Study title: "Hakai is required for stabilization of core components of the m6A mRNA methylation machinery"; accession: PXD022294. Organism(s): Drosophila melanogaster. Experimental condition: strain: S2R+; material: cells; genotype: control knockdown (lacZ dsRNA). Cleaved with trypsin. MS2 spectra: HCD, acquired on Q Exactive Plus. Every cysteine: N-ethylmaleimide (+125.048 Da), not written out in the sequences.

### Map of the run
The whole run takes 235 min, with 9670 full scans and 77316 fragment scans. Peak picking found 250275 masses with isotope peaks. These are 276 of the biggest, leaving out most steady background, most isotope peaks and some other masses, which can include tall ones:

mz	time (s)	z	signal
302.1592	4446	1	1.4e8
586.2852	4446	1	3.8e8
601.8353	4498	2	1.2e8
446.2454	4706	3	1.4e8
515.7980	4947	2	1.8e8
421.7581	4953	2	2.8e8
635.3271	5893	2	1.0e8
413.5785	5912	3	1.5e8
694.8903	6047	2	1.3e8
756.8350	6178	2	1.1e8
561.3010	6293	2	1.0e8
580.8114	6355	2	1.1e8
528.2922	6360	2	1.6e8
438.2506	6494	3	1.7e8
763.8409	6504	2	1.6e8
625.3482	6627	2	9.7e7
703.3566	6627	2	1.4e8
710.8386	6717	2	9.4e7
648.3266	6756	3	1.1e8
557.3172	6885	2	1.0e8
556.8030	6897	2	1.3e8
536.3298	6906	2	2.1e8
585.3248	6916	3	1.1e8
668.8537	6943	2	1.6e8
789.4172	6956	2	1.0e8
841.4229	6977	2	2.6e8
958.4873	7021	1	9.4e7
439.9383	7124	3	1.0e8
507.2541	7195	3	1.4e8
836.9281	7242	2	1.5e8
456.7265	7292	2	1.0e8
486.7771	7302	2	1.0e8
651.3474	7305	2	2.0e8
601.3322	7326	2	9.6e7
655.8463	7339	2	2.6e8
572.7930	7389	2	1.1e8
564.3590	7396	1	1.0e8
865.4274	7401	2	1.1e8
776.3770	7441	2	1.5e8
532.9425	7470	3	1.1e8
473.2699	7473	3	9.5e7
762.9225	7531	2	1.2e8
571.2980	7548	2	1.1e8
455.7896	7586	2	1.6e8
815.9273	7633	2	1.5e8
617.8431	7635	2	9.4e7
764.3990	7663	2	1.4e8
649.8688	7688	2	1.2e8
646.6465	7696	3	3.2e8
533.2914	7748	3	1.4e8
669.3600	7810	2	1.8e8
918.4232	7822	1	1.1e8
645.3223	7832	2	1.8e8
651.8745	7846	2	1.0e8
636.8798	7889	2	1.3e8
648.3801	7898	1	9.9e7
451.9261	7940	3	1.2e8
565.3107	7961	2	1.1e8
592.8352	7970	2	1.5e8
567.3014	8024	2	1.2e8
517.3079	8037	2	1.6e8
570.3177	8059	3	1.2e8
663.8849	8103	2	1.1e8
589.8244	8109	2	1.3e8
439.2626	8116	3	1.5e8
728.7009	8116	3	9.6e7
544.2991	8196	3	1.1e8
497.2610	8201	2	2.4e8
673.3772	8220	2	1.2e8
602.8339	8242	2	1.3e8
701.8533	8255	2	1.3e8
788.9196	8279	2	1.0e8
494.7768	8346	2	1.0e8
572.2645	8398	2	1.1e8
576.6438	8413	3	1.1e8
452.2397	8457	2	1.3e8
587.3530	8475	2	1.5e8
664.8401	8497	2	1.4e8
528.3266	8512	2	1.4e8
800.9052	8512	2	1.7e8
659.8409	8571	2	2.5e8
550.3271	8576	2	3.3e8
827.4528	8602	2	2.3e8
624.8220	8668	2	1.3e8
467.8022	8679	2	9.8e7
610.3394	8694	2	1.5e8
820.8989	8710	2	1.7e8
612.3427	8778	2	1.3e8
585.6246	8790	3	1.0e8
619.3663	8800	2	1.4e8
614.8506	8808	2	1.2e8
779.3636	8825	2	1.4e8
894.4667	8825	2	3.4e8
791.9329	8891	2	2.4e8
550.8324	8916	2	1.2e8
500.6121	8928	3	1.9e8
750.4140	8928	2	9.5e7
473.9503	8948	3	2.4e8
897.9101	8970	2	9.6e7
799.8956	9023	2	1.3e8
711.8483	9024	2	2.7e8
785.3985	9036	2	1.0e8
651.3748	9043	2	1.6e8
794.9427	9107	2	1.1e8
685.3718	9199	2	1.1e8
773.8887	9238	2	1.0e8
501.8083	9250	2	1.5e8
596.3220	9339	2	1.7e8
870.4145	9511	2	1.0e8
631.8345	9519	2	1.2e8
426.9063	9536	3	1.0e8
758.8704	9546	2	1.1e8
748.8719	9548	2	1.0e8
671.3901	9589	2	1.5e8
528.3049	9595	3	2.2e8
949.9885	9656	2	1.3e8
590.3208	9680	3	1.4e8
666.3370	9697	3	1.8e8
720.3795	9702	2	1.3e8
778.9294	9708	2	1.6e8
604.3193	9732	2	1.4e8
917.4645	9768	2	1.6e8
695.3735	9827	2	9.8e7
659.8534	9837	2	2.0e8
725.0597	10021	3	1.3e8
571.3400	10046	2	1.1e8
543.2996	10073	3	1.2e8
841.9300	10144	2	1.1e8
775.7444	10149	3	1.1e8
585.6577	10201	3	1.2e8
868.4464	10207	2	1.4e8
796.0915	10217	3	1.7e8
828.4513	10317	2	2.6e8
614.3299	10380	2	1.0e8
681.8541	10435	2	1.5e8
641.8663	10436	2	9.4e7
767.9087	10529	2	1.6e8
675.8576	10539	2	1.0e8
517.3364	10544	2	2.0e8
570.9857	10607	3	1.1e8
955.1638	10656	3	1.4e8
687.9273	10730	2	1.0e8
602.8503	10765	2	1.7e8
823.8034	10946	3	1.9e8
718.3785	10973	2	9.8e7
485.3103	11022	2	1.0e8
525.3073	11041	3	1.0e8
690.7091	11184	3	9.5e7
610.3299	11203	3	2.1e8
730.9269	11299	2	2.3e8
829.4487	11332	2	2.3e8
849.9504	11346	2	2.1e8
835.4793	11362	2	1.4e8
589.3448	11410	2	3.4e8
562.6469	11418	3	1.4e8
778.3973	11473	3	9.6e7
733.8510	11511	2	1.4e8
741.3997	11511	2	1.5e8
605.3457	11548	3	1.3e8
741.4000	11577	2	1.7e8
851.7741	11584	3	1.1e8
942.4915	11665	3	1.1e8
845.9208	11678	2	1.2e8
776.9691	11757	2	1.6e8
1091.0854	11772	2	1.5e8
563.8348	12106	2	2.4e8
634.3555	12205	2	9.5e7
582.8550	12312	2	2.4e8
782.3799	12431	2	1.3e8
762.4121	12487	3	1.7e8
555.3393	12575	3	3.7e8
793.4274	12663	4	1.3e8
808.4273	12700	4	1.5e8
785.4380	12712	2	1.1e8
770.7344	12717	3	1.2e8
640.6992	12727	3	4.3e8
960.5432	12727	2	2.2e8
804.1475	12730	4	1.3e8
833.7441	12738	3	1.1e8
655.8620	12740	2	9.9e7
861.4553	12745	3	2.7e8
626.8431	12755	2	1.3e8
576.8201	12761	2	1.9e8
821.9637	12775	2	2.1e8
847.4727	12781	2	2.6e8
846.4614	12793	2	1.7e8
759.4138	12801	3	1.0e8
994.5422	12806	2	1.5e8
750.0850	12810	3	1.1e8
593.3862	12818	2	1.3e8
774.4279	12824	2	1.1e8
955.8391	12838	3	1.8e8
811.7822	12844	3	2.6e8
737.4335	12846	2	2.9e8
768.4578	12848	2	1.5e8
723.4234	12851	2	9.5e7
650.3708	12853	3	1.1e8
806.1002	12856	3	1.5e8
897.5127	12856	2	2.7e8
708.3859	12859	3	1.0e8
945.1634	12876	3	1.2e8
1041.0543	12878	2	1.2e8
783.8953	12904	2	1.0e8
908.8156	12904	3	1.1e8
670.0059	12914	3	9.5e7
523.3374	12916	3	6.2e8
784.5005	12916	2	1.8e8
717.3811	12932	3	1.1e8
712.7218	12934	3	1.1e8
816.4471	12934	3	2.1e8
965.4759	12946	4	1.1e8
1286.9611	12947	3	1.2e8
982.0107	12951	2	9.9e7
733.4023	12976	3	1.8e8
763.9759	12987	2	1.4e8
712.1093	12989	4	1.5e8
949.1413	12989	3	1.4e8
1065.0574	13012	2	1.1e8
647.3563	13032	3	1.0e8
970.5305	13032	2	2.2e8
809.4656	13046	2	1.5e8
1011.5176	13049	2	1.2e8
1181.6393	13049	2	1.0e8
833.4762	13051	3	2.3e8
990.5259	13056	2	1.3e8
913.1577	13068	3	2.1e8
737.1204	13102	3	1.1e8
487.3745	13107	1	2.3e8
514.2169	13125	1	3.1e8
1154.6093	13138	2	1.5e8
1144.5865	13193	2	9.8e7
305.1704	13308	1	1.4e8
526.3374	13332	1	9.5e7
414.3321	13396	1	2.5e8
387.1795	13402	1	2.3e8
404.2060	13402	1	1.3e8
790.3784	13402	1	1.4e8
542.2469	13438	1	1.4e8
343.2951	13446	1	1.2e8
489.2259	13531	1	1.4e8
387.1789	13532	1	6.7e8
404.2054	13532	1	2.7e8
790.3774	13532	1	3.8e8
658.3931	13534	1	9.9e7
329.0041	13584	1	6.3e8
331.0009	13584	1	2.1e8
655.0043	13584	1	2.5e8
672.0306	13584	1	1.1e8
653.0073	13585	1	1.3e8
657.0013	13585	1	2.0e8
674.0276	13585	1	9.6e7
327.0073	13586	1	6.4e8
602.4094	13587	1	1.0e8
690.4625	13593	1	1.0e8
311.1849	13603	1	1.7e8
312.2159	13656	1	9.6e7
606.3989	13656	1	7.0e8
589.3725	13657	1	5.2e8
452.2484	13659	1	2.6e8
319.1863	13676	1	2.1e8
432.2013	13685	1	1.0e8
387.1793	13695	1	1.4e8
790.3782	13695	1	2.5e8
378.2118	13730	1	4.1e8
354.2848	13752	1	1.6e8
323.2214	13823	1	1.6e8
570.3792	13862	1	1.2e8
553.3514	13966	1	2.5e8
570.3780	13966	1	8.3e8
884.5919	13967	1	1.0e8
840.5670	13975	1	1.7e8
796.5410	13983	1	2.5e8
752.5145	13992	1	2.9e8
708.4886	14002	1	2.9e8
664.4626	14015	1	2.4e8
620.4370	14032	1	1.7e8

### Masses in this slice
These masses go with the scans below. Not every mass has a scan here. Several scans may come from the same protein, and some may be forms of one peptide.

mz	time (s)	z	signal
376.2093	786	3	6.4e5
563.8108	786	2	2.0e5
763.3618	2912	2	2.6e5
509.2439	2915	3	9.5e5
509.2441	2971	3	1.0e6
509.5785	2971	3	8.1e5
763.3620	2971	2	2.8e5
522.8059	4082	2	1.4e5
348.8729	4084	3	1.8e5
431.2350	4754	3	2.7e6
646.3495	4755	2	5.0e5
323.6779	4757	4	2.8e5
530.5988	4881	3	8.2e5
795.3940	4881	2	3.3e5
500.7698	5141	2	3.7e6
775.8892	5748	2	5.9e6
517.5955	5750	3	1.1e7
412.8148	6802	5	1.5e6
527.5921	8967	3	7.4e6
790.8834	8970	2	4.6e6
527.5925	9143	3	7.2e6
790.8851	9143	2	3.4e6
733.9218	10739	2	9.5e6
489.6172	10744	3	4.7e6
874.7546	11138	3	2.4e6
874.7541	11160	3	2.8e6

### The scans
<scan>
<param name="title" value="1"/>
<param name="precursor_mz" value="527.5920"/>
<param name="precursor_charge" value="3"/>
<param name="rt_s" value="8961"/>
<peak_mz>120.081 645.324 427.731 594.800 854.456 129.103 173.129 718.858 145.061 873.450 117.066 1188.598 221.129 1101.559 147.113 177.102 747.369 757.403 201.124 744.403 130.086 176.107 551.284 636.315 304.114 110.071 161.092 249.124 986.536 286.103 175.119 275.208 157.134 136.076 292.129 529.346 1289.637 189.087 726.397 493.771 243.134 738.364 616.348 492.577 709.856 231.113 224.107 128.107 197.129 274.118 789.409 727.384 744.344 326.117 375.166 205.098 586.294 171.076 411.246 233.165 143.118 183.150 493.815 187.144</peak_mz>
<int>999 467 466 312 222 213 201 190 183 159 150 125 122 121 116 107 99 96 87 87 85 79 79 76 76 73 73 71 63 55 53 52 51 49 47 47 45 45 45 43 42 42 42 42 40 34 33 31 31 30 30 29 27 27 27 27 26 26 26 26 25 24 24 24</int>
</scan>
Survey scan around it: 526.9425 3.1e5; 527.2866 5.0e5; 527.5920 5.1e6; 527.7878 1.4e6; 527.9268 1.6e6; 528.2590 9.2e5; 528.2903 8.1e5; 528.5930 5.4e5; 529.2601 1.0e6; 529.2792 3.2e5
Explained peaks:
mz,ion
147.11,y1
275.21,y2
616.35,y4
744.40,y5
873.45,y6
986.54,y7
493.77,y7++
1101.56,y8
551.28,y8++
1188.60,y9
594.80,y9++
1289.64,y10
645.32,y10++
718.86,y11++
747.37,y12++
145.06,b2
292.13,b3
129.10,y1-H2O
130.09,y1-NH3
727.38,y5-NH3
636.32,y10-H2O++
709.86,y11-H2O++
738.36,y12-H2O++
274.12,b3-H2O
375.17,b4-H2O
117.07,a2
161.09,internal TS-CO
171.08,internal TS-H2O
177.10,internal GF-CO
189.09,internal TS
205.10,internal GF
221.13,internal FT-CO
231.11,internal FT-H2O
243.13,internal LE
249.12,internal FT
286.10,internal TSD-H2O
304.11,internal TSD
120.08,immonium F
Leading candidate: SGFTSDLEQCLKK, probability 99%
From: Nuclear pore complex protein Nup205 (Nup205, Q8IQV9)

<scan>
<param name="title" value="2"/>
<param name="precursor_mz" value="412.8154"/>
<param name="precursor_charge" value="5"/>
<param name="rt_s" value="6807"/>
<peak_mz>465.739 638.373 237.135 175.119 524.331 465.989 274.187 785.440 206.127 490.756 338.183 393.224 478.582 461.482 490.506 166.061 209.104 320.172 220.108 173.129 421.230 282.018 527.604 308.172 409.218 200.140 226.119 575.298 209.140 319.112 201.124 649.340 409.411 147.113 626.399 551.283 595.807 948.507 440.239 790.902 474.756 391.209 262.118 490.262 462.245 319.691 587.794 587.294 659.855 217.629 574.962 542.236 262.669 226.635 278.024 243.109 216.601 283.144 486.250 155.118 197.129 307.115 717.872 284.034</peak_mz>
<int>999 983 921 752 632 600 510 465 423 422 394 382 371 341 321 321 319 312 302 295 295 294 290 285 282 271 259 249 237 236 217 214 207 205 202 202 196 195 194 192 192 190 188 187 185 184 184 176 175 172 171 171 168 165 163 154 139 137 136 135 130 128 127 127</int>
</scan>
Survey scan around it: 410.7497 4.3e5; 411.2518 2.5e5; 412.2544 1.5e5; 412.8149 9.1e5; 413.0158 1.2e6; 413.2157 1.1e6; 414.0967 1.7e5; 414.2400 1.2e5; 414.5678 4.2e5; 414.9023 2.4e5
Explained peaks:
mz,ion
175.12,y1
274.19,y2
206.13,y3++
524.33,y4
262.67,y4++
638.37,y5
319.69,y5++
785.44,y6
393.22,y6++
948.51,y7
474.76,y7++
595.81,y10++
659.86,y11++
440.24,y11+++
478.58,y12+++
790.90,y13++
527.60,y13+++
551.28,y14+++
574.96,y15+++
201.12,b2
338.18,b3
409.22,b4
587.29,y10-NH3++
320.17,b3-H2O
391.21,b4-H2O
462.25,b5-H2O
173.13,a2
409.41,precursor-NH3^5
209.10,internal HA
209.14,internal VH-CO
237.14,internal VH
243.11,internal GGQ
262.12,internal FN
308.17,internal VHA
575.30,y15+++ isotope
587.79,y10-NH3++ isotope
Leading candidate: TVHAAFDKGGQYFNIHVR, probability 99%
From: Sphingosine-1-phosphate lyase (Sply, Q9V7Y2)

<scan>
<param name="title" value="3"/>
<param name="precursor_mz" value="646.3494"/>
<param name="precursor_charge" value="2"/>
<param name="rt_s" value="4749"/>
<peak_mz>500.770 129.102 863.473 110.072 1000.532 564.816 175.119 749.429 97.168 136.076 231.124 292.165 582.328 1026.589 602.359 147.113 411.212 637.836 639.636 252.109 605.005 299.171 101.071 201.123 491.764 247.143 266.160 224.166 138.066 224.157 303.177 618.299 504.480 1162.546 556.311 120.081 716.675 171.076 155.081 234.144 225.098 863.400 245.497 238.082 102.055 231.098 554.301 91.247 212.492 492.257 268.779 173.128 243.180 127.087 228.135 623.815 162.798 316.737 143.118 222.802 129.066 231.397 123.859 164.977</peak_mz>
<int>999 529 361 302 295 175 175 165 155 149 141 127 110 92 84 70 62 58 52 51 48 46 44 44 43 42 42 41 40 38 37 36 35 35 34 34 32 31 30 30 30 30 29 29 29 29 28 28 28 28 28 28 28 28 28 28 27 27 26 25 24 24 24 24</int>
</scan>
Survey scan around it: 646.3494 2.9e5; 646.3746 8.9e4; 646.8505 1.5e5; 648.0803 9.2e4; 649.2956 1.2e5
Explained peaks:
mz,ion
175.12,y1
602.36,y5
749.43,y6
863.47,y7
1000.53,y8
500.77,y8++
564.82,y9++
292.17,b2
491.76,y8-H2O++
492.26,y8-NH3++
411.21,b3-H2O
637.84,precursor-NH3++
228.14,internal NL
252.11,internal HN
266.16,internal KH
110.07,immonium H
120.08,immonium F
136.08,immonium Y
Leading candidate: YKHNFSNLLR, probability 95%
From: Nuclear pore complex protein Nup205 (Nup205, Q8IQV9)

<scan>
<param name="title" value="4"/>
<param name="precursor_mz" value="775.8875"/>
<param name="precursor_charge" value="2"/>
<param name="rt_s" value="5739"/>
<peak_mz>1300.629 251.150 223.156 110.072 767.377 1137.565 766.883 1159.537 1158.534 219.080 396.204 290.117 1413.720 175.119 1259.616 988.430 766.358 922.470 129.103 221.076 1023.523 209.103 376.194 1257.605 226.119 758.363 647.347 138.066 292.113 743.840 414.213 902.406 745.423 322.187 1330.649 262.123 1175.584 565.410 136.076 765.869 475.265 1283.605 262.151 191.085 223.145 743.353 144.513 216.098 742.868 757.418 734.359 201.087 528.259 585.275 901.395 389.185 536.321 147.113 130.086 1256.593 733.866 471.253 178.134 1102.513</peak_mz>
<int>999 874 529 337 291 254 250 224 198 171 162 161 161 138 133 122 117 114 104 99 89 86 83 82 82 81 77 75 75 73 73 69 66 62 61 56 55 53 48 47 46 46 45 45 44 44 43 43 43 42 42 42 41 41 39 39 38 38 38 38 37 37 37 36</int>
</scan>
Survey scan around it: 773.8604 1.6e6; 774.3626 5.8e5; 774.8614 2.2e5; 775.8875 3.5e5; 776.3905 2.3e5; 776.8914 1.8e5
Explained peaks:
mz,ion
175.12,y1
376.19,y3
475.27,y4
647.35,y6
922.47,y8
1023.52,y9
1137.57,y10
1300.63,y11
1413.72,y12
251.15,b2
414.21,b3
528.26,b4
1175.58,b10
1283.61,y11-NH3
396.20,b3-H2O
758.36,b6-H2O
223.16,a2
766.88,precursor-H2O++
767.38,precursor-NH3++
216.10,internal NT
110.07,immonium H
136.08,immonium Y
Leading candidate: HLYNTFQTAVSNR, probability 99%
From: Nuclear pore complex protein Nup205 (Nup205, Q8IQV9)

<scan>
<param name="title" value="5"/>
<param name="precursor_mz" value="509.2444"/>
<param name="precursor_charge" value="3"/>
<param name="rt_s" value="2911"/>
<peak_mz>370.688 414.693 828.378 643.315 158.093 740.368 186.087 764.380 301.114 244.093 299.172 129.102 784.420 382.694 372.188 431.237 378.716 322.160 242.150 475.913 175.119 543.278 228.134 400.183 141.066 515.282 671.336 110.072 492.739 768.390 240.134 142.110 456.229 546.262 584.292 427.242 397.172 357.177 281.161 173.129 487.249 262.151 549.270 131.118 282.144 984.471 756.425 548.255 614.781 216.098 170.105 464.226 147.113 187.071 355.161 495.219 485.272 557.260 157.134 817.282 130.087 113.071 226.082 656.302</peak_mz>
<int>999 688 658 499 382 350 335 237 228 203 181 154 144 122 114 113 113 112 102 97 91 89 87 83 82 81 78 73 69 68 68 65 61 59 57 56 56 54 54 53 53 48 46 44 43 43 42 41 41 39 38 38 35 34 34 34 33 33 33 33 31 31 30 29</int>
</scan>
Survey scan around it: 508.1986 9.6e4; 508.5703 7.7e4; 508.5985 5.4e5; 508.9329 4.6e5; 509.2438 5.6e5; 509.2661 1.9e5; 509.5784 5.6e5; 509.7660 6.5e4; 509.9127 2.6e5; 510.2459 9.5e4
Explained peaks:
mz,ion
175.12,y1
262.15,y2
456.23,y4
584.29,y5
828.38,y7
414.69,y7++
464.23,y8++
984.47,y9
492.74,y9++
557.26,y10++
186.09,b2
299.17,b3
764.38,y7-CH4SO
382.69,y7-CH4SO++
548.26,y10-H2O++
281.16,b3-H2O
282.14,b3-NH3
158.09,a2
301.11,internal NEG
357.18,internal LNE
400.18,internal NEGV
110.07,immonium H
Leading candidate: NALNEGVPM[+15.9949]QGHSR, probability 99%
From: Nuclear pore complex protein Nup205 (Nup205, Q8IQV9)

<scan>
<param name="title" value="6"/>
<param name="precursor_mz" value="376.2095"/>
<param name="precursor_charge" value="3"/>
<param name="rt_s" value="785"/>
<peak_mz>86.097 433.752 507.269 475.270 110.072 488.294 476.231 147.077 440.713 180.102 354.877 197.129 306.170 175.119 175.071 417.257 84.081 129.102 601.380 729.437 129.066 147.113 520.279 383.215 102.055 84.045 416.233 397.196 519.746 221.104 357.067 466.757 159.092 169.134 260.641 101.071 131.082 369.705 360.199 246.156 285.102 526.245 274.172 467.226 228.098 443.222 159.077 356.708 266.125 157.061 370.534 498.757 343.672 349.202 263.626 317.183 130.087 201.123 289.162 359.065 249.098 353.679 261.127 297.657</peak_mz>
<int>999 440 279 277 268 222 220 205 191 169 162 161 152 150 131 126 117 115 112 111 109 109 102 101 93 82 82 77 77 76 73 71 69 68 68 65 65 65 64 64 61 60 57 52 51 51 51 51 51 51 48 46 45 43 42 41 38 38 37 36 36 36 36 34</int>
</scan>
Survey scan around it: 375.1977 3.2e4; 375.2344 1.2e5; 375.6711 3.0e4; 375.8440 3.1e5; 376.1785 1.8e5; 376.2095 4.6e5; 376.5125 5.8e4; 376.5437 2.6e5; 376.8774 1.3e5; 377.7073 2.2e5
Explained peaks:
mz,ion
147.11,y1
417.26,y3
488.29,y4
601.38,y5
729.44,y6
433.75,y7++
507.27,y8++
261.13,b2
526.25,b4
263.63,b4++
129.10,y1-H2O
130.09,y1-NH3
356.71,y6-NH3++
475.27,y8-CH4SO++
498.76,y8-NH3++
197.13,b2-CH4SO
354.88,precursor-CH4SO+++
370.53,precursor-NH3+++
266.13,internal HQ
285.10,internal M[+15.9949]H
84.05,immonium Q-NH3
84.08,immonium K-NH3
86.10,immonium L/I
101.07,immonium Q
110.07,immonium H
Leading candidate: LM[+15.9949]HQLANRK, probability 99%
From: Nuclear pore complex protein Nup205 (Nup205, Q8IQV9)

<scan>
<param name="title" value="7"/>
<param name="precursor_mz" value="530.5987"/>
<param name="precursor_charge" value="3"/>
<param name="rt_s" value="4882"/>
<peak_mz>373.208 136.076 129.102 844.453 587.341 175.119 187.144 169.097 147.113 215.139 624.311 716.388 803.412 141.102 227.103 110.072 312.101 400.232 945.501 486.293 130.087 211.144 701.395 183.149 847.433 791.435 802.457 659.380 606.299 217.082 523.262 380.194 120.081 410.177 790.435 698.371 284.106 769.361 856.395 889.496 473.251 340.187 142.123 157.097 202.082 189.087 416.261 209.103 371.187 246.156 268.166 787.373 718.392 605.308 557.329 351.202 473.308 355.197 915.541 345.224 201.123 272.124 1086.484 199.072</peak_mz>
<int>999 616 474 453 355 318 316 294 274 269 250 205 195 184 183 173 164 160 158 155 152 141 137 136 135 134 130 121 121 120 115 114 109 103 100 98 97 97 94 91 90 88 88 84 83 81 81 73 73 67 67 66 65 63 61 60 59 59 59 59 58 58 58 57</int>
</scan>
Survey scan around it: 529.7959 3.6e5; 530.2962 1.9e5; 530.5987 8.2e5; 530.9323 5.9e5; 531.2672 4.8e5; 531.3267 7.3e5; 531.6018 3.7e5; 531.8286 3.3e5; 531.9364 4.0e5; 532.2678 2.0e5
Explained peaks:
mz,ion
147.11,y1
373.21,y3
486.29,y4
587.34,y5
716.39,y6
803.41,y7
202.08,b2
410.18,b4
523.26,b5
624.31,b6
787.37,b7
129.10,y1-H2O
130.09,y1-NH3
355.20,y3-H2O
698.37,y6-H2O
606.30,b6-H2O
769.36,b7-H2O
856.40,b8-H2O
1086.48,b10-H2O
183.15,internal LP-CO
187.14,internal LT-CO
189.09,internal SE-CO
199.07,internal SE-H2O
209.10,internal AH
211.14,internal LP
215.14,internal LT
217.08,internal SE
227.10,internal PE
340.19,internal LPE
110.07,immonium H
136.08,immonium Y
Leading candidate: SNAHLTYSETLPEK, probability 99%
From: Sphingosine-1-phosphate lyase (Sply, Q9V7Y2)

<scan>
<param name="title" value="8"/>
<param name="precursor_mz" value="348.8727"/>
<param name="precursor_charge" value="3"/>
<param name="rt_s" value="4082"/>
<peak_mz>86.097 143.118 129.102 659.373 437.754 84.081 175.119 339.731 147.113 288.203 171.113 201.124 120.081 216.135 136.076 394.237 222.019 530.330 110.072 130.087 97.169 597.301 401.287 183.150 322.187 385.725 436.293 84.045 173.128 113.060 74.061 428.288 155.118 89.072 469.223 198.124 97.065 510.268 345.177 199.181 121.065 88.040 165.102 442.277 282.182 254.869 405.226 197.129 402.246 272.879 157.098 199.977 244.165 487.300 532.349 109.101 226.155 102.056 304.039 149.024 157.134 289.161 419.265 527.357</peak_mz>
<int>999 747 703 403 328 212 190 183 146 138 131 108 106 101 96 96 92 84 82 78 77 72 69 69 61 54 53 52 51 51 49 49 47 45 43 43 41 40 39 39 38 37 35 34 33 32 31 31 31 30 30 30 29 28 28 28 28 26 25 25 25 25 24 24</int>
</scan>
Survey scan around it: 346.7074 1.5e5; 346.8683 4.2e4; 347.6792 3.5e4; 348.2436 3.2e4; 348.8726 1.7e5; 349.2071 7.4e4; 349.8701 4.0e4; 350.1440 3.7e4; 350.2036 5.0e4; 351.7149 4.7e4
Explained peaks:
mz,ion
175.12,y1
288.20,y2
401.29,y3
530.33,y4
659.37,y5
394.24,y6++
437.75,y7++
171.11,b2
385.73,y6-NH3++
143.12,a2
173.13,internal LS-CO
198.12,internal SK-H2O
201.12,internal LS
216.14,internal SK
345.18,internal SKE
84.05,immonium E-H2O
84.08,immonium K-NH3
86.10,immonium L/I
102.06,immonium E
Leading candidate: GLSKEEILR, probability 99%
From: Sphingosine-1-phosphate lyase (Sply, Q9V7Y2)

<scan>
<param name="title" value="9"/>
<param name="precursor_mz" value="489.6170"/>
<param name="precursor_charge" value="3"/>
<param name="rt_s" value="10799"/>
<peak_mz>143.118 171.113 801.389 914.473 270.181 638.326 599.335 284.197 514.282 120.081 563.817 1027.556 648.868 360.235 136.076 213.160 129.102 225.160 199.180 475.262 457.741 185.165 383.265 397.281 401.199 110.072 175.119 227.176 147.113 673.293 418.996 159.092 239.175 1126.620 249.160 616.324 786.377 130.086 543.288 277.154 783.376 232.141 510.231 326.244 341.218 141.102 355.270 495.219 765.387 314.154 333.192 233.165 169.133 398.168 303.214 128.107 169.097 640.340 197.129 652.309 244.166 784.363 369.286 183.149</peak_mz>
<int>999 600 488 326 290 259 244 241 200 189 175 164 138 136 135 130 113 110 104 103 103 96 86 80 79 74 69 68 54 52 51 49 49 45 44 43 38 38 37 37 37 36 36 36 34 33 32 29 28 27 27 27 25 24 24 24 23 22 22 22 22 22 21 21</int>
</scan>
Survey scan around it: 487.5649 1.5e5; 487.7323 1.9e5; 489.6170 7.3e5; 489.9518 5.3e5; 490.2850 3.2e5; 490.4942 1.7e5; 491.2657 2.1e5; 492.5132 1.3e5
Explained peaks:
mz,ion
147.11,y1
303.21,y2
360.24,y3
475.26,y4
638.33,y5
801.39,y6
401.20,y6++
914.47,y7
457.74,y7++
1027.56,y8
514.28,y8++
1126.62,y9
563.82,y9++
599.34,y10++
648.87,y11++
171.11,b2
270.18,b3
341.22,b4
129.10,y1-H2O
130.09,y1-NH3
783.38,y6-H2O
784.36,y6-NH3
143.12,a2
185.17,internal LV-CO
199.18,internal LL-CO
213.16,internal LV
227.18,internal LL
249.16,internal LY-CO
277.15,internal LY
284.20,internal LVA
326.24,internal VLL
383.27,internal LVAV
397.28,internal AVLL
136.08,immonium Y
Leading candidate: GLVAVLLYYDGRK, probability 99%
From: Nuclear pore complex protein Nup205 (Nup205, Q8IQV9)

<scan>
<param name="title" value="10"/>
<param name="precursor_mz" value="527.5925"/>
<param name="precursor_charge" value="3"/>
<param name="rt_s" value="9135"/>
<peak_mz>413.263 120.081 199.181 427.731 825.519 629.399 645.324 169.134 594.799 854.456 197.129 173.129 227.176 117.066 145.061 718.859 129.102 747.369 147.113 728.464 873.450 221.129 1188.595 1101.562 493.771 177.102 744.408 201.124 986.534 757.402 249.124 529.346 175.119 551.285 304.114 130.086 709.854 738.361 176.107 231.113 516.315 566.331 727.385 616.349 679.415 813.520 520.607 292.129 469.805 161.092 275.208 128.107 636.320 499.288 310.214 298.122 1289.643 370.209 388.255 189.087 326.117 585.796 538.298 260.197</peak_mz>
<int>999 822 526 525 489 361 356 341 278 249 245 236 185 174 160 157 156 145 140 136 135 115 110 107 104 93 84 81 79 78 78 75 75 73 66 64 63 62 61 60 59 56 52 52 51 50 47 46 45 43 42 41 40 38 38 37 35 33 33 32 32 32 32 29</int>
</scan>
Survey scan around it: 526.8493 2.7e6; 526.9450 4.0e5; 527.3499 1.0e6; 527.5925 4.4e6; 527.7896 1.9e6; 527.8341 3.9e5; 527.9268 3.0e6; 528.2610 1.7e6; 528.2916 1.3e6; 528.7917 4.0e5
Same precursor as scan 1, but 3 min later. The peaks in common include that scan's y8, y8++, y9, y9++, y10, y10++, y11++ and y12++.
Explained peaks:
mz,ion
147.11,y1
275.21,y2
616.35,y4
744.41,y5
873.45,y6
986.53,y7
493.77,y7++
1101.56,y8
551.29,y8++
1188.60,y9
594.80,y9++
1289.64,y10
645.32,y10++
718.86,y11++
747.37,y12++
145.06,b2
292.13,b3
129.10,y1-H2O
130.09,y1-NH3
727.39,y5-NH3
585.80,y9-H2O++
636.32,y10-H2O++
709.85,y11-H2O++
738.36,y12-H2O++
117.07,a2
304.11,internal TSD
120.08,immonium F
Leading candidate: SGFTSDLEQCLKK, probability 99%
From: Nuclear pore complex protein Nup205 (Nup205, Q8IQV9)
Further peaks fit a co-eluting peptide: ILPVLQQLK [z=2] - b2 227.18, y2 260.20, y3 388.26, y4 516.32, y5 629.40, y6 728.46, y7 825.52

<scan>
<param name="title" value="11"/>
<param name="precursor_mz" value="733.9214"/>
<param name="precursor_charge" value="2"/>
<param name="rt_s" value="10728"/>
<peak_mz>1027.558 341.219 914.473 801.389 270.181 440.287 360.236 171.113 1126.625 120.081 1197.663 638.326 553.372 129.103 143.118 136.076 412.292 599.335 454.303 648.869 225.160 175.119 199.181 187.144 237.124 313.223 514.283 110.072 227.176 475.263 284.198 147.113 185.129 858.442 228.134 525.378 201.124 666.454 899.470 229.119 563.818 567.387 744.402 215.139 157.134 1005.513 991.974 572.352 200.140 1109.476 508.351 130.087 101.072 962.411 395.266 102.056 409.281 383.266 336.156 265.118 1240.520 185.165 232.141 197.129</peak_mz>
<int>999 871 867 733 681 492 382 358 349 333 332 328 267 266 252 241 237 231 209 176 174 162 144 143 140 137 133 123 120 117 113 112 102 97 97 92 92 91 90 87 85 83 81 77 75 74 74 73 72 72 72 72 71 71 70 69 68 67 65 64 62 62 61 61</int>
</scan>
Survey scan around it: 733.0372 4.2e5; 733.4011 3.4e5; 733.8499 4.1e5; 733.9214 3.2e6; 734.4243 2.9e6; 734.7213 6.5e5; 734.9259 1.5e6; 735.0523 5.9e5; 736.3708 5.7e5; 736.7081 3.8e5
The same neutral mass as scan 9, at another charge. Shared peaks include that scan's y6, y7, y8, y8++, y9, y9++, y10++ and y11++.
Explained peaks:
mz,ion
147.11,y1
360.24,y3
475.26,y4
638.33,y5
801.39,y6
914.47,y7
1027.56,y8
514.28,y8++
1126.63,y9
563.82,y9++
1197.66,y10
599.34,y10++
648.87,y11++
171.11,b2
270.18,b3
341.22,b4
440.29,b5
553.37,b6
666.45,b7
129.10,y1-H2O
130.09,y1-NH3
143.12,a2
313.22,a4
412.29,a5
525.38,a6
199.18,internal LL-CO
227.18,internal LL
284.20,internal LVA
383.27,internal LVAV
136.08,immonium Y
Leading candidate: GLVAVLLYYDGRK, probability 99%
From: Nuclear pore complex protein Nup205 (Nup205, Q8IQV9)

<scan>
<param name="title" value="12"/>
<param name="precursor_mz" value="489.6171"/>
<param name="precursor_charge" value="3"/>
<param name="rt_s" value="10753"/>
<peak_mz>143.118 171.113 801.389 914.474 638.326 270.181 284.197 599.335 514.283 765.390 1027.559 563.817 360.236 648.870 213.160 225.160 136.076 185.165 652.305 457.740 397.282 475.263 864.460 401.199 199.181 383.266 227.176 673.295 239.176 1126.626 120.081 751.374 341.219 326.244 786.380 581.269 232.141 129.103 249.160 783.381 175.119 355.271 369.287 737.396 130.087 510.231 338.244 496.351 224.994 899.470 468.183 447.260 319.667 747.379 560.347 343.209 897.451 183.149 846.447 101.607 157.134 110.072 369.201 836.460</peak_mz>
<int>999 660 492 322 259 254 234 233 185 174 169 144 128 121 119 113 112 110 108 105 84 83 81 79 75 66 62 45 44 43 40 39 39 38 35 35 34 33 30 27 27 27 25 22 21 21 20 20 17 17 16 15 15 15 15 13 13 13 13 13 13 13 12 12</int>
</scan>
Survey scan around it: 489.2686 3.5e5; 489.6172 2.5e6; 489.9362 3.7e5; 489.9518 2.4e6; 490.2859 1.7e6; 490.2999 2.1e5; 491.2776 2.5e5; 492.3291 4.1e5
The same precursor as scan 9. Shared peaks include that scan's y7, y7++, y8, y8++, y9, y9++, y10++ and y11++.
Explained peaks:
mz,ion
360.24,y3
475.26,y4
638.33,y5
319.67,y5++
801.39,y6
401.20,y6++
914.47,y7
457.74,y7++
1027.56,y8
514.28,y8++
1126.63,y9
563.82,y9++
599.34,y10++
648.87,y11++
171.11,b2
270.18,b3
341.22,b4
129.10,y1-H2O
130.09,y1-NH3
343.21,y3-NH3
783.38,y6-H2O
897.45,y7-NH3
143.12,a2
185.17,internal LV-CO
199.18,internal LL-CO
213.16,internal LV
227.18,internal LL
284.20,internal LVA
326.24,internal VLL
383.27,internal LVAV
397.28,internal AVLL
136.08,immonium Y
Leading candidate: GLVAVLLYYDGRK, probability 99%
From: Nuclear pore complex protein Nup205 (Nup205, Q8IQV9)

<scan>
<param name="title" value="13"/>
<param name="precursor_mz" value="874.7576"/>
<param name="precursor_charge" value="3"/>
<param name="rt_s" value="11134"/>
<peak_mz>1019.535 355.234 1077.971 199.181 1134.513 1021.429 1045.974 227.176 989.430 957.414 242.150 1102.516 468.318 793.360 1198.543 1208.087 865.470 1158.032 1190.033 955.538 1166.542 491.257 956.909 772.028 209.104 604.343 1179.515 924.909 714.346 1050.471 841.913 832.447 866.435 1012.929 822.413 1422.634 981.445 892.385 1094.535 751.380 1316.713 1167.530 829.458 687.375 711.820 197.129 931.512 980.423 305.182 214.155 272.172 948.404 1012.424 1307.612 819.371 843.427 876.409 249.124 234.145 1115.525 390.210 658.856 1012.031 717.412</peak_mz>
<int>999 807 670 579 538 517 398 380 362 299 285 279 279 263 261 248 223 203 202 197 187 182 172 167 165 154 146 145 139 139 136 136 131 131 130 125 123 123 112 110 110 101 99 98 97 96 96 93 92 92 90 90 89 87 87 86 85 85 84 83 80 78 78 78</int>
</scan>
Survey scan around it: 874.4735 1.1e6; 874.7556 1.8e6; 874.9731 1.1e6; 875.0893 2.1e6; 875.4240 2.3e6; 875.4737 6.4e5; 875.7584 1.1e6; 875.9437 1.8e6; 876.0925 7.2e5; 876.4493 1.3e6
Explained peaks:
mz,ion
390.21,y3
491.26,y4
604.34,y5
751.38,y6
822.41,y7
1050.47,y8
1179.52,y9
1307.61,y10
1422.63,y11
711.82,y11++
892.39,y14++
956.91,y15++
1021.43,y16++
1077.97,y17++
1134.51,y18++
1198.54,y19++
227.18,b2
355.23,b3
468.32,b4
687.38,y6-CH4SO
924.91,y15-CH4SO++
948.40,y15-NH3++
989.43,y16-CH4SO++
1012.42,y16-H2O++
1045.97,y17-CH4SO++
1102.52,y18-CH4SO++
1166.54,y19-CH4SO++
1190.03,y19-NH3++
199.18,a2
214.16,internal LQ-CO
242.15,internal LQ
957.41,y15++ isotope
1012.93,y16-H2O++ isotope
Leading candidate: LLQLLEEM[+15.9949]DVDKECAM[+15.9949]LTTNR, probability 99%
From: Nuclear pore complex protein Nup205 (Nup205, Q8IQV9)

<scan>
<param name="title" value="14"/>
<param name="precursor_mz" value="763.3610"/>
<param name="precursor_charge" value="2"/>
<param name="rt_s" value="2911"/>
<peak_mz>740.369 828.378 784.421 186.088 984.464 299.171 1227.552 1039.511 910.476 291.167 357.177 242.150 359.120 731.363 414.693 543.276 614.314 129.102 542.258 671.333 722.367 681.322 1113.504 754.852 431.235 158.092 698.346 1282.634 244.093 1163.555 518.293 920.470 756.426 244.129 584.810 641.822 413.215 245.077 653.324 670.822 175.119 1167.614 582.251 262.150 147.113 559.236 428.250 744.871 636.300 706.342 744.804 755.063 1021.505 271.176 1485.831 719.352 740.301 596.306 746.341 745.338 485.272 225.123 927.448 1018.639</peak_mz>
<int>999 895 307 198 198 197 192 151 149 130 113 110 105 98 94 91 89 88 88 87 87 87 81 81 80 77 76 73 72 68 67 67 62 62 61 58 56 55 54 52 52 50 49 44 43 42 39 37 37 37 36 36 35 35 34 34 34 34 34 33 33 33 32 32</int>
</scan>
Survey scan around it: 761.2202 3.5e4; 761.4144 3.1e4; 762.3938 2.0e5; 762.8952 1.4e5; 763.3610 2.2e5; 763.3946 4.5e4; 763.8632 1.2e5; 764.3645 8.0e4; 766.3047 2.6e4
Same neutral mass as scan 5, at another charge and at about the same time. Shared peaks include that scan's b2, b3, y1, y2, y7, y7++ and y9.
Explained peaks:
mz,ion
175.12,y1
262.15,y2
828.38,y7
414.69,y7++
927.45,y8
984.46,y9
1113.50,y10
1227.55,y11
670.82,y12++
706.34,y13++
186.09,b2
299.17,b3
413.22,b4
542.26,b5
698.35,b7
920.47,y9-CH4SO
1163.56,y11-CH4SO
582.25,b6-NH3
681.32,b7-NH3
158.09,a2
271.18,a3
731.36,precursor-CH4SO++
754.85,precursor-NH3++
357.18,internal LNE
Leading candidate: NALNEGVPM[+15.9949]QGHSR, probability 99%
From: Nuclear pore complex protein Nup205 (Nup205, Q8IQV9)

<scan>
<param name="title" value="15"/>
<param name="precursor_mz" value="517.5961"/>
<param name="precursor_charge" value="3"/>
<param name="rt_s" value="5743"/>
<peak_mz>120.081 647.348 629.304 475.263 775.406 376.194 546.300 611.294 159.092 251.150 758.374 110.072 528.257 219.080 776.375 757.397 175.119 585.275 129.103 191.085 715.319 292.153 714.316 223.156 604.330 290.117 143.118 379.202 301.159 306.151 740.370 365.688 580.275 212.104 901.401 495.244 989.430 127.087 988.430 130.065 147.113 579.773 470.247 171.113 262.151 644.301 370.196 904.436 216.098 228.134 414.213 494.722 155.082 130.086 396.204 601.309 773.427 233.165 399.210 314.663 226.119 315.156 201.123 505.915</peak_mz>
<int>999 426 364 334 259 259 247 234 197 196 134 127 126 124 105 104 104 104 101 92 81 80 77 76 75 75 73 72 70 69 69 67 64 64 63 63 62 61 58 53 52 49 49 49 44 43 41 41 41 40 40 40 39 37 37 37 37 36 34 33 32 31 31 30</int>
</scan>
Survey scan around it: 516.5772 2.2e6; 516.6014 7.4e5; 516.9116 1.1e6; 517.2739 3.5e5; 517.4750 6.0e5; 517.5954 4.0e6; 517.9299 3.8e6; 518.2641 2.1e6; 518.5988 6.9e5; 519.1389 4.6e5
Same neutral mass as scan 4, in a different charge state and at about the same time. Shared peaks include that scan's b2, b3, b4, y1, y3, y4 and y6.
Explained peaks:
mz,ion
175.12,y1
376.19,y3
475.26,y4
546.30,y5
647.35,y6
775.41,y7
251.15,b2
414.21,b3
528.26,b4
629.30,b5
315.16,b5++
776.38,b6
904.44,b7
757.40,y7-H2O
379.20,y7-H2O++
396.20,b3-H2O
611.29,b5-H2O
306.15,b5-H2O++
223.16,a2
601.31,a5
143.12,internal AV-CO
171.11,internal AV
216.10,internal NT
110.07,immonium H
120.08,immonium F
Leading candidate: HLYNTFQTAVSNR, probability 99%
From: Nuclear pore complex protein Nup205 (Nup205, Q8IQV9)

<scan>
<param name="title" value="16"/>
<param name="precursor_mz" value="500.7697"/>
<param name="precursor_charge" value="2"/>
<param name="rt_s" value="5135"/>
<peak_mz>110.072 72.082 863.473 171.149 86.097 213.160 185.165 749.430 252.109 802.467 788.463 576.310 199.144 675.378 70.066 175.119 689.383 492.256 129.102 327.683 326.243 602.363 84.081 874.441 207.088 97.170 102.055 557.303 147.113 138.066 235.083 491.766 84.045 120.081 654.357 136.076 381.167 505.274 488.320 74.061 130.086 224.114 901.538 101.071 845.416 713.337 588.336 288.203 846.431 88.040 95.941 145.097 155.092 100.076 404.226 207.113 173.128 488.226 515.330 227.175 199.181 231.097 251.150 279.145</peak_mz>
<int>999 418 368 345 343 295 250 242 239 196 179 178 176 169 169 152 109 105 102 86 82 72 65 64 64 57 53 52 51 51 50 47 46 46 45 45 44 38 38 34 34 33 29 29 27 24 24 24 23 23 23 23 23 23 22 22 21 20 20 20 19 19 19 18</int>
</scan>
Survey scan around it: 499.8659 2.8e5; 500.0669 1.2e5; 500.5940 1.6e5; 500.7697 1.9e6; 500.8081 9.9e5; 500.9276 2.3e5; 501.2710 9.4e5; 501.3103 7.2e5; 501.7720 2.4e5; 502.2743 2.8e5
Relative to scan 3, the neutral mass is about 291.16 Da lighter. Shared peaks include scan 3's y1, y5, y6 and y7.
Explained peaks:
mz,ion
175.12,y1
288.20,y2
515.33,y4
602.36,y5
749.43,y6
863.47,y7
252.11,b2
713.34,b6
235.08,b2-NH3
381.17,b3-H2O
224.11,a2
491.77,precursor-H2O++
492.26,precursor-NH3++
199.18,internal LL-CO
227.18,internal LL
86.10,immonium L/I
110.07,immonium H
120.08,immonium F
Leading candidate: HNFSNLLR, probability 99%
From: Nuclear pore complex protein Nup205 (Nup205, Q8IQV9)
Further peaks fit a co-eluting peptide: VVLTEQIAK [z=2] - y1 147.11, b2 199.14, y5 588.34, y6 689.38, y7 802.47, y8 901.54

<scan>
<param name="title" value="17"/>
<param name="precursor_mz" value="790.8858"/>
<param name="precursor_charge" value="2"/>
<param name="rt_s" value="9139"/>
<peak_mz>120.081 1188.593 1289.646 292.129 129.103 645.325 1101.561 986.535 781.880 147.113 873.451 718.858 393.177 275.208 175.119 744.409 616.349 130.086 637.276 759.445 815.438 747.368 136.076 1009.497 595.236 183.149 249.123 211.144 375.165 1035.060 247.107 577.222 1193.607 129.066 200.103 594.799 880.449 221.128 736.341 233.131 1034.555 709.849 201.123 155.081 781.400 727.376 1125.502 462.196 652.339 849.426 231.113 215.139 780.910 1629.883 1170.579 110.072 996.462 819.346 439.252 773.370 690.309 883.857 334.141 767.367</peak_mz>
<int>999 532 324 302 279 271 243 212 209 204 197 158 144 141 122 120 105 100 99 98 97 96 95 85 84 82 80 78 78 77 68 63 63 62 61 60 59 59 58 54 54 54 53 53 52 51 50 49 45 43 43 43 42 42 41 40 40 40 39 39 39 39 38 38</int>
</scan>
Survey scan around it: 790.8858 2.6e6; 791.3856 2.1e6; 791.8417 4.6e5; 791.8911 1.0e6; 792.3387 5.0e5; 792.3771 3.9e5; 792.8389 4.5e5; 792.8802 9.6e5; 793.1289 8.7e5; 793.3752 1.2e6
Same neutral mass as scan 10, at another charge and at about the same time. Recurring here: scan 10's y7, y8, y9, y9++, y10, y10++, y11++ and y12++.
Explained peaks:
mz,ion
147.11,y1
275.21,y2
616.35,y4
744.41,y5
873.45,y6
986.54,y7
1101.56,y8
1188.59,y9
594.80,y9++
1289.65,y10
645.33,y10++
718.86,y11++
747.37,y12++
292.13,b3
393.18,b4
595.24,b6
129.10,y1-H2O
130.09,y1-NH3
727.38,y5-NH3
1170.58,y9-H2O
709.85,y11-H2O++
375.17,b4-H2O
462.20,b5-H2O
577.22,b6-H2O
690.31,b7-H2O
819.35,b8-H2O
781.88,precursor-H2O++
221.13,internal FT-CO
231.11,internal FT-H2O
249.12,internal FT
120.08,immonium F
Leading candidate: SGFTSDLEQCLKK, probability 99%
From: Nuclear pore complex protein Nup205 (Nup205, Q8IQV9)
Further peaks fit a co-eluting peptide: M[+15.9949]IQALELDSNLYR [z=2] - y1 175.12, y5 652.34, y6 767.37, b7 815.44, y7 880.45, y8 1009.50

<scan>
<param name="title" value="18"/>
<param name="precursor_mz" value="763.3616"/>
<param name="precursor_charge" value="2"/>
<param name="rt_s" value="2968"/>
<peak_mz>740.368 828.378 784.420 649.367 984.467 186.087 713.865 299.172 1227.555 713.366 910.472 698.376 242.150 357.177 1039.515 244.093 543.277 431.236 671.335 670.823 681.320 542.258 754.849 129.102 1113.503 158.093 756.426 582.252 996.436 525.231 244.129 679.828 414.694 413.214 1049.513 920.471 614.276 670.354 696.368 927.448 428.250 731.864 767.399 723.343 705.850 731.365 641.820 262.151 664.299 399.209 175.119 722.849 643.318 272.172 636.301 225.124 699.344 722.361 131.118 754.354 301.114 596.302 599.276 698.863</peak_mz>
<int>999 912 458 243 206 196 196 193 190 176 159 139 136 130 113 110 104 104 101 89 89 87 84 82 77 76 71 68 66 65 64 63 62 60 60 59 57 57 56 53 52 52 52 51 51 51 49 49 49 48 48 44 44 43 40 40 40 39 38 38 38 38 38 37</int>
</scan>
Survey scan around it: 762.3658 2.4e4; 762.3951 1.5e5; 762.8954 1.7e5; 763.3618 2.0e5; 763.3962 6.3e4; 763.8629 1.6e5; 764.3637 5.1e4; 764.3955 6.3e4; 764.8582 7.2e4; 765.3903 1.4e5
The same precursor as scan 14. Recurring here: that scan's y2, y7, y7++, y8, y9, y10, y11 and y12++.
Explained peaks:
mz,ion
175.12,y1
262.15,y2
399.21,y3
828.38,y7
414.69,y7++
927.45,y8
984.47,y9
1113.50,y10
1227.56,y11
614.28,y11++
670.82,y12++
186.09,b2
299.17,b3
413.21,b4
542.26,b5
599.28,b6
920.47,y9-CH4SO
1049.51,y10-CH4SO
525.23,b5-NH3
582.25,b6-NH3
681.32,b7-NH3
158.09,a2
731.37,precursor-CH4SO++
754.35,precursor-H2O++
754.85,precursor-NH3++
301.11,internal NEG
357.18,internal LNE
731.86,precursor-CH4SO++ isotope
Leading candidate: NALNEGVPM[+15.9949]QGHSR, probability 99%
From: Nuclear pore complex protein Nup205 (Nup205, Q8IQV9)

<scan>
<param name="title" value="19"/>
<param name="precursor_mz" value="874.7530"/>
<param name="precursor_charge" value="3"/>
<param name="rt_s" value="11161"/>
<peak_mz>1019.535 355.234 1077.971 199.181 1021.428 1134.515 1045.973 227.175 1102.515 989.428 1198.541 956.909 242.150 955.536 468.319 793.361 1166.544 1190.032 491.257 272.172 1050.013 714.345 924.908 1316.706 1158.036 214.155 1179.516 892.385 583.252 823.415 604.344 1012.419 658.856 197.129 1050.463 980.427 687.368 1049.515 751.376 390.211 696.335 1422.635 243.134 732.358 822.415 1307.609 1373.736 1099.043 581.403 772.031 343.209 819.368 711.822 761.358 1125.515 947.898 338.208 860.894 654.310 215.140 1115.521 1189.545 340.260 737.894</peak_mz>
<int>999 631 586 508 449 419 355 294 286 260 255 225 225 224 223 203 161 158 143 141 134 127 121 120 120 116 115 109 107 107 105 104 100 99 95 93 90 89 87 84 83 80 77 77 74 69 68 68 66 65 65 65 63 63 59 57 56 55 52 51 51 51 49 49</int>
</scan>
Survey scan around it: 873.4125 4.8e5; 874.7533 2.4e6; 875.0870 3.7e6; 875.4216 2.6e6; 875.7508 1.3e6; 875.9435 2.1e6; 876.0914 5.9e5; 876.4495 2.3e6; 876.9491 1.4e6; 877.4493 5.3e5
The same precursor as scan 13 and at about the same time. Shared peaks include scan 13's y11, y11++, y14++, y15++, y16++, y17++, y18++ and y19++.
Explained peaks:
mz,ion
390.21,y3
491.26,y4
604.34,y5
751.38,y6
822.42,y7
1050.46,y8
1179.52,y9
1307.61,y10
654.31,y10++
1422.64,y11
711.82,y11++
761.36,y12++
892.39,y14++
956.91,y15++
1021.43,y16++
1077.97,y17++
1134.52,y18++
1198.54,y19++
227.18,b2
355.23,b3
468.32,b4
581.40,b5
1115.52,y9-CH4SO
924.91,y15-CH4SO++
947.90,y15-H2O++
989.43,y16-CH4SO++
1012.42,y16-H2O++
1045.97,y17-CH4SO++
1102.52,y18-CH4SO++
1125.52,y18-H2O++
1166.54,y19-CH4SO++
1189.55,y19-H2O++
1190.03,y19-NH3++
338.21,b3-NH3
199.18,a2
197.13,internal LT-H2O
214.16,internal LQ-CO
215.14,internal LT
242.15,internal LQ
243.13,internal LE
Leading candidate: LLQLLEEM[+15.9949]DVDKECAM[+15.9949]LTTNR, probability 99%
From: Nuclear pore complex protein Nup205 (Nup205, Q8IQV9)

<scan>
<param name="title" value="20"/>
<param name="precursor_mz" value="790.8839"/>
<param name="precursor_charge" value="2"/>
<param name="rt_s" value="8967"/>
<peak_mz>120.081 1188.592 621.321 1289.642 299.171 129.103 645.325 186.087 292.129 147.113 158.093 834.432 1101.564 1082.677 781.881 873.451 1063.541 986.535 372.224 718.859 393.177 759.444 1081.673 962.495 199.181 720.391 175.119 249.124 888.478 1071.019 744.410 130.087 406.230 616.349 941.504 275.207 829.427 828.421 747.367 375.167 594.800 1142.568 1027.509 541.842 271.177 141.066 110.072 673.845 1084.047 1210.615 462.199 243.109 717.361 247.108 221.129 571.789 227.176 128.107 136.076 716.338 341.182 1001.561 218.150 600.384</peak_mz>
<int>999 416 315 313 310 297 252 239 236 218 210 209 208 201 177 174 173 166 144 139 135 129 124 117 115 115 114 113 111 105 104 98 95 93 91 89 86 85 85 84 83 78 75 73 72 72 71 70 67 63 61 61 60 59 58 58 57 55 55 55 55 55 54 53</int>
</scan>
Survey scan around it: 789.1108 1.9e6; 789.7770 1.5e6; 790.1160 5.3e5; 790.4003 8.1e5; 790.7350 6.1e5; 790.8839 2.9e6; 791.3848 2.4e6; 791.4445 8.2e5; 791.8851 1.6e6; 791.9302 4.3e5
Same neutral mass as scan 1, in a different charge state and at about the same time. Recurring here: scan 1's y7, y8, y9, y9++, y10, y10++, y11++ and y12++.
Explained peaks:
mz,ion
147.11,y1
275.21,y2
616.35,y4
744.41,y5
873.45,y6
986.54,y7
1101.56,y8
1188.59,y9
594.80,y9++
1289.64,y10
645.33,y10++
718.86,y11++
747.37,y12++
292.13,b3
393.18,b4
129.10,y1-H2O
130.09,y1-NH3
375.17,b4-H2O
462.20,b5-H2O
781.88,precursor-H2O++
221.13,internal FT-CO
249.12,internal FT
120.08,immonium F
Leading candidate: SGFTSDLEQCLKK, probability 99%
From: Nuclear pore complex protein Nup205 (Nup205, Q8IQV9)

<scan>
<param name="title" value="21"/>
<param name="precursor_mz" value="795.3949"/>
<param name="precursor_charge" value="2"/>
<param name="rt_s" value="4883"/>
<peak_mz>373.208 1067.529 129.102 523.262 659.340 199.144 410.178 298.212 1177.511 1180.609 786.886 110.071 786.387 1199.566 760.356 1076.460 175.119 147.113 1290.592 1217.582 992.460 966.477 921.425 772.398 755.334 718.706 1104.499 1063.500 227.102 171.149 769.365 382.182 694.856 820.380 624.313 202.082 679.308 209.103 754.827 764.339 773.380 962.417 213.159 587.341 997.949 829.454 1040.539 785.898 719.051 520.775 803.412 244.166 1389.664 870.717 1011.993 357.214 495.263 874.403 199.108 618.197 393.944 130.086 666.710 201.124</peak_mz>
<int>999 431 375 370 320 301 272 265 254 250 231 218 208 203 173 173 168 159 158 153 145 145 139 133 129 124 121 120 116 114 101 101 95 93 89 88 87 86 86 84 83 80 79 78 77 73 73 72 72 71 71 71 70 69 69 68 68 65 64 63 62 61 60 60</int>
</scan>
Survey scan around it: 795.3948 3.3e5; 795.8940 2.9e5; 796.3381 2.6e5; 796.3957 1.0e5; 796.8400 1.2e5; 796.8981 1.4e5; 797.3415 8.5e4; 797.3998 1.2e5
The same neutral mass as scan 7, at another charge and at about the same time. Recurring here: scan 7's b2, b4, b5, b6, y1, y3, y5 and y7.
Explained peaks:
mz,ion
147.11,y1
373.21,y3
587.34,y5
803.41,y7
966.48,y8
1067.53,y9
1180.61,y10
659.34,y11++
694.86,y12++
202.08,b2
410.18,b4
523.26,b5
624.31,b6
874.40,b8
1104.50,b10
1217.58,b11
129.10,y1-H2O
130.09,y1-NH3
769.37,b7-H2O
1199.57,b11-H2O
382.18,a4
786.39,precursor-H2O++
786.89,precursor-NH3++
199.11,internal PE-CO
209.10,internal AH
227.10,internal PE
110.07,immonium H
Leading candidate: SNAHLTYSETLPEK, probability 99%
From: Sphingosine-1-phosphate lyase (Sply, Q9V7Y2)

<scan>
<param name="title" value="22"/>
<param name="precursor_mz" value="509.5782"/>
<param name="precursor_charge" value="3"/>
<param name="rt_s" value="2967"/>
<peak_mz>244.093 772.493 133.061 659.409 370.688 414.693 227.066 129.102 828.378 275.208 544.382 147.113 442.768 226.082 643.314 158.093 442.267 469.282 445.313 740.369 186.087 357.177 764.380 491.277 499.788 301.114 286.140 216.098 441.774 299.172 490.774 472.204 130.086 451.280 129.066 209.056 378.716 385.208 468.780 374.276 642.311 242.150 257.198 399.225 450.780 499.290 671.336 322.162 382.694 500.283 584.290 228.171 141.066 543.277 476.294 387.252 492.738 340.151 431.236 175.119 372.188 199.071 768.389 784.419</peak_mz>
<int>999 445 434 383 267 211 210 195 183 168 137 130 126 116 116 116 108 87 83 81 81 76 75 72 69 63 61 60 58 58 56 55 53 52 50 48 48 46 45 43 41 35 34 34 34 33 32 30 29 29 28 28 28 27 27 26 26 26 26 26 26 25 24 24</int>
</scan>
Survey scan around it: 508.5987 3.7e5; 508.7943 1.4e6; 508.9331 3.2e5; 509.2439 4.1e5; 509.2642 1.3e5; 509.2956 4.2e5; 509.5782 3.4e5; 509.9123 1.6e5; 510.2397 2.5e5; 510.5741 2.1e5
Explained peaks:
mz,ion
175.12,y1
584.29,y5
828.38,y7
414.69,y7++
492.74,y9++
186.09,b2
299.17,b3
764.38,y7-CH4SO
382.69,y7-CH4SO++
158.09,a2
Leading candidate: NALNEGVPM[+15.9949]QGHSR as its M+1 isotope, probability 60%
From: Nuclear pore complex protein Nup205 (Nup205, Q8IQV9), if the peptide is right

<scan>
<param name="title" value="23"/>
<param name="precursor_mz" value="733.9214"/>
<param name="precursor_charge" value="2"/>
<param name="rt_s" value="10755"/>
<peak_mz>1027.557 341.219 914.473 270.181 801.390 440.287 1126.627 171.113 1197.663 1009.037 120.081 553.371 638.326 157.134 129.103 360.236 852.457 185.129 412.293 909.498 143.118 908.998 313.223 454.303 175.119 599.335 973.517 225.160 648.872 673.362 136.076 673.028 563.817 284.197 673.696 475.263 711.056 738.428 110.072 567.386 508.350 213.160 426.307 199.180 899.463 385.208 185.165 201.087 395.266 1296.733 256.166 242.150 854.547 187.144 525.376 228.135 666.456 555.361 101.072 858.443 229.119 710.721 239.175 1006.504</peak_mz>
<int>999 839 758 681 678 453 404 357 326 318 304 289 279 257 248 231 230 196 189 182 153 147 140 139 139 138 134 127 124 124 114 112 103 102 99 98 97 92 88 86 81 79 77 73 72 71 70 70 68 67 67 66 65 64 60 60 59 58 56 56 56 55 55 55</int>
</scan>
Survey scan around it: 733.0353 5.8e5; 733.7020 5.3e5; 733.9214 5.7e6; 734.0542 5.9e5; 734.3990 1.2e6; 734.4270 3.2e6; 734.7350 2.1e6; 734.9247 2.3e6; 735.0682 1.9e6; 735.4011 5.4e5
The same precursor as scan 11 and at about the same time. Shared peaks include scan 11's y6, y7, y8, y9, y9++, y10, y10++ and y11++.
Explained peaks:
mz,ion
360.24,y3
475.26,y4
638.33,y5
801.39,y6
914.47,y7
1027.56,y8
1126.63,y9
563.82,y9++
1197.66,y10
599.34,y10++
1296.73,y11
648.87,y11++
171.11,b2
270.18,b3
341.22,b4
440.29,b5
553.37,b6
666.46,b7
129.10,y1-H2O
143.12,a2
313.22,a4
412.29,a5
525.38,a6
185.17,internal LV-CO
213.16,internal LV
284.20,internal LVA
136.08,immonium Y
Leading candidate: GLVAVLLYYDGRK, probability 99%
From: Nuclear pore complex protein Nup205 (Nup205, Q8IQV9)

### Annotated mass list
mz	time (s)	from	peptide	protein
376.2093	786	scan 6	LM[+15.9949]HQLANRK	Nup205
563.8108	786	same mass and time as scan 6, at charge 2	LM[+15.9949]HQLANRK	Nup205
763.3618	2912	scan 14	NALNEGVPM[+15.9949]QGHSR	Nup205
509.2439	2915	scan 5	NALNEGVPM[+15.9949]QGHSR	Nup205
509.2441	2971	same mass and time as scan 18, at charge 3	NALNEGVPM[+15.9949]QGHSR	Nup205
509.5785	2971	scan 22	NALNEGVPM[+15.9949]QGHSR as its M+1 isotope (uncertain)	Nup205, if the peptide is right
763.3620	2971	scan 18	NALNEGVPM[+15.9949]QGHSR	Nup205
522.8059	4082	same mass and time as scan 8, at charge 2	GLSKEEILR	Sply
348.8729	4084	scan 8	GLSKEEILR	Sply
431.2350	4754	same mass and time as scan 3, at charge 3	YKHNFSNLLR	Nup205
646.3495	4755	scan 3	YKHNFSNLLR	Nup205
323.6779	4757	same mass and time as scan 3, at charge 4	YKHNFSNLLR	Nup205
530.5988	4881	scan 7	SNAHLTYSETLPEK	Sply
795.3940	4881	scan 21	SNAHLTYSETLPEK	Sply
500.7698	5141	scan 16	HNFSNLLR	Nup205
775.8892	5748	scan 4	HLYNTFQTAVSNR	Nup205
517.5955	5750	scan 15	HLYNTFQTAVSNR	Nup205
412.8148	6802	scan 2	TVHAAFDKGGQYFNIHVR	Sply
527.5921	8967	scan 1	SGFTSDLEQCLKK	Nup205
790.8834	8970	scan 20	SGFTSDLEQCLKK	Nup205
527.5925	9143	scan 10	SGFTSDLEQCLKK	Nup205
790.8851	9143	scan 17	SGFTSDLEQCLKK	Nup205
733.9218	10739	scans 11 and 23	GLVAVLLYYDGRK	Nup205
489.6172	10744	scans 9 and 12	GLVAVLLYYDGRK	Nup205
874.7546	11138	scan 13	LLQLLEEM[+15.9949]DVDKECAM[+15.9949]LTTNR	Nup205
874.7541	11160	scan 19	LLQLLEEM[+15.9949]DVDKECAM[+15.9949]LTTNR	Nup205

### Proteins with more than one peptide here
- Scans 1, 3, 4, 5, 6, 9, 10, 11, 12, 13, 14, 15, 16, 17, 18, 19, 20 and 23: 8 peptides of Nuclear pore complex protein Nup205 (Nup205, Q8IQV9). These scans cover residues 37-72, 86-99, 145-157, 204-224 and 267-275 of its 2090 residues. Scan 22 may belong here too.
- Scans 2, 7, 8 and 21: 3 peptides of Sphingosine-1-phosphate lyase (Sply, Q9V7Y2). These scans cover residues 93-115 and 229-246 of its 545 residues.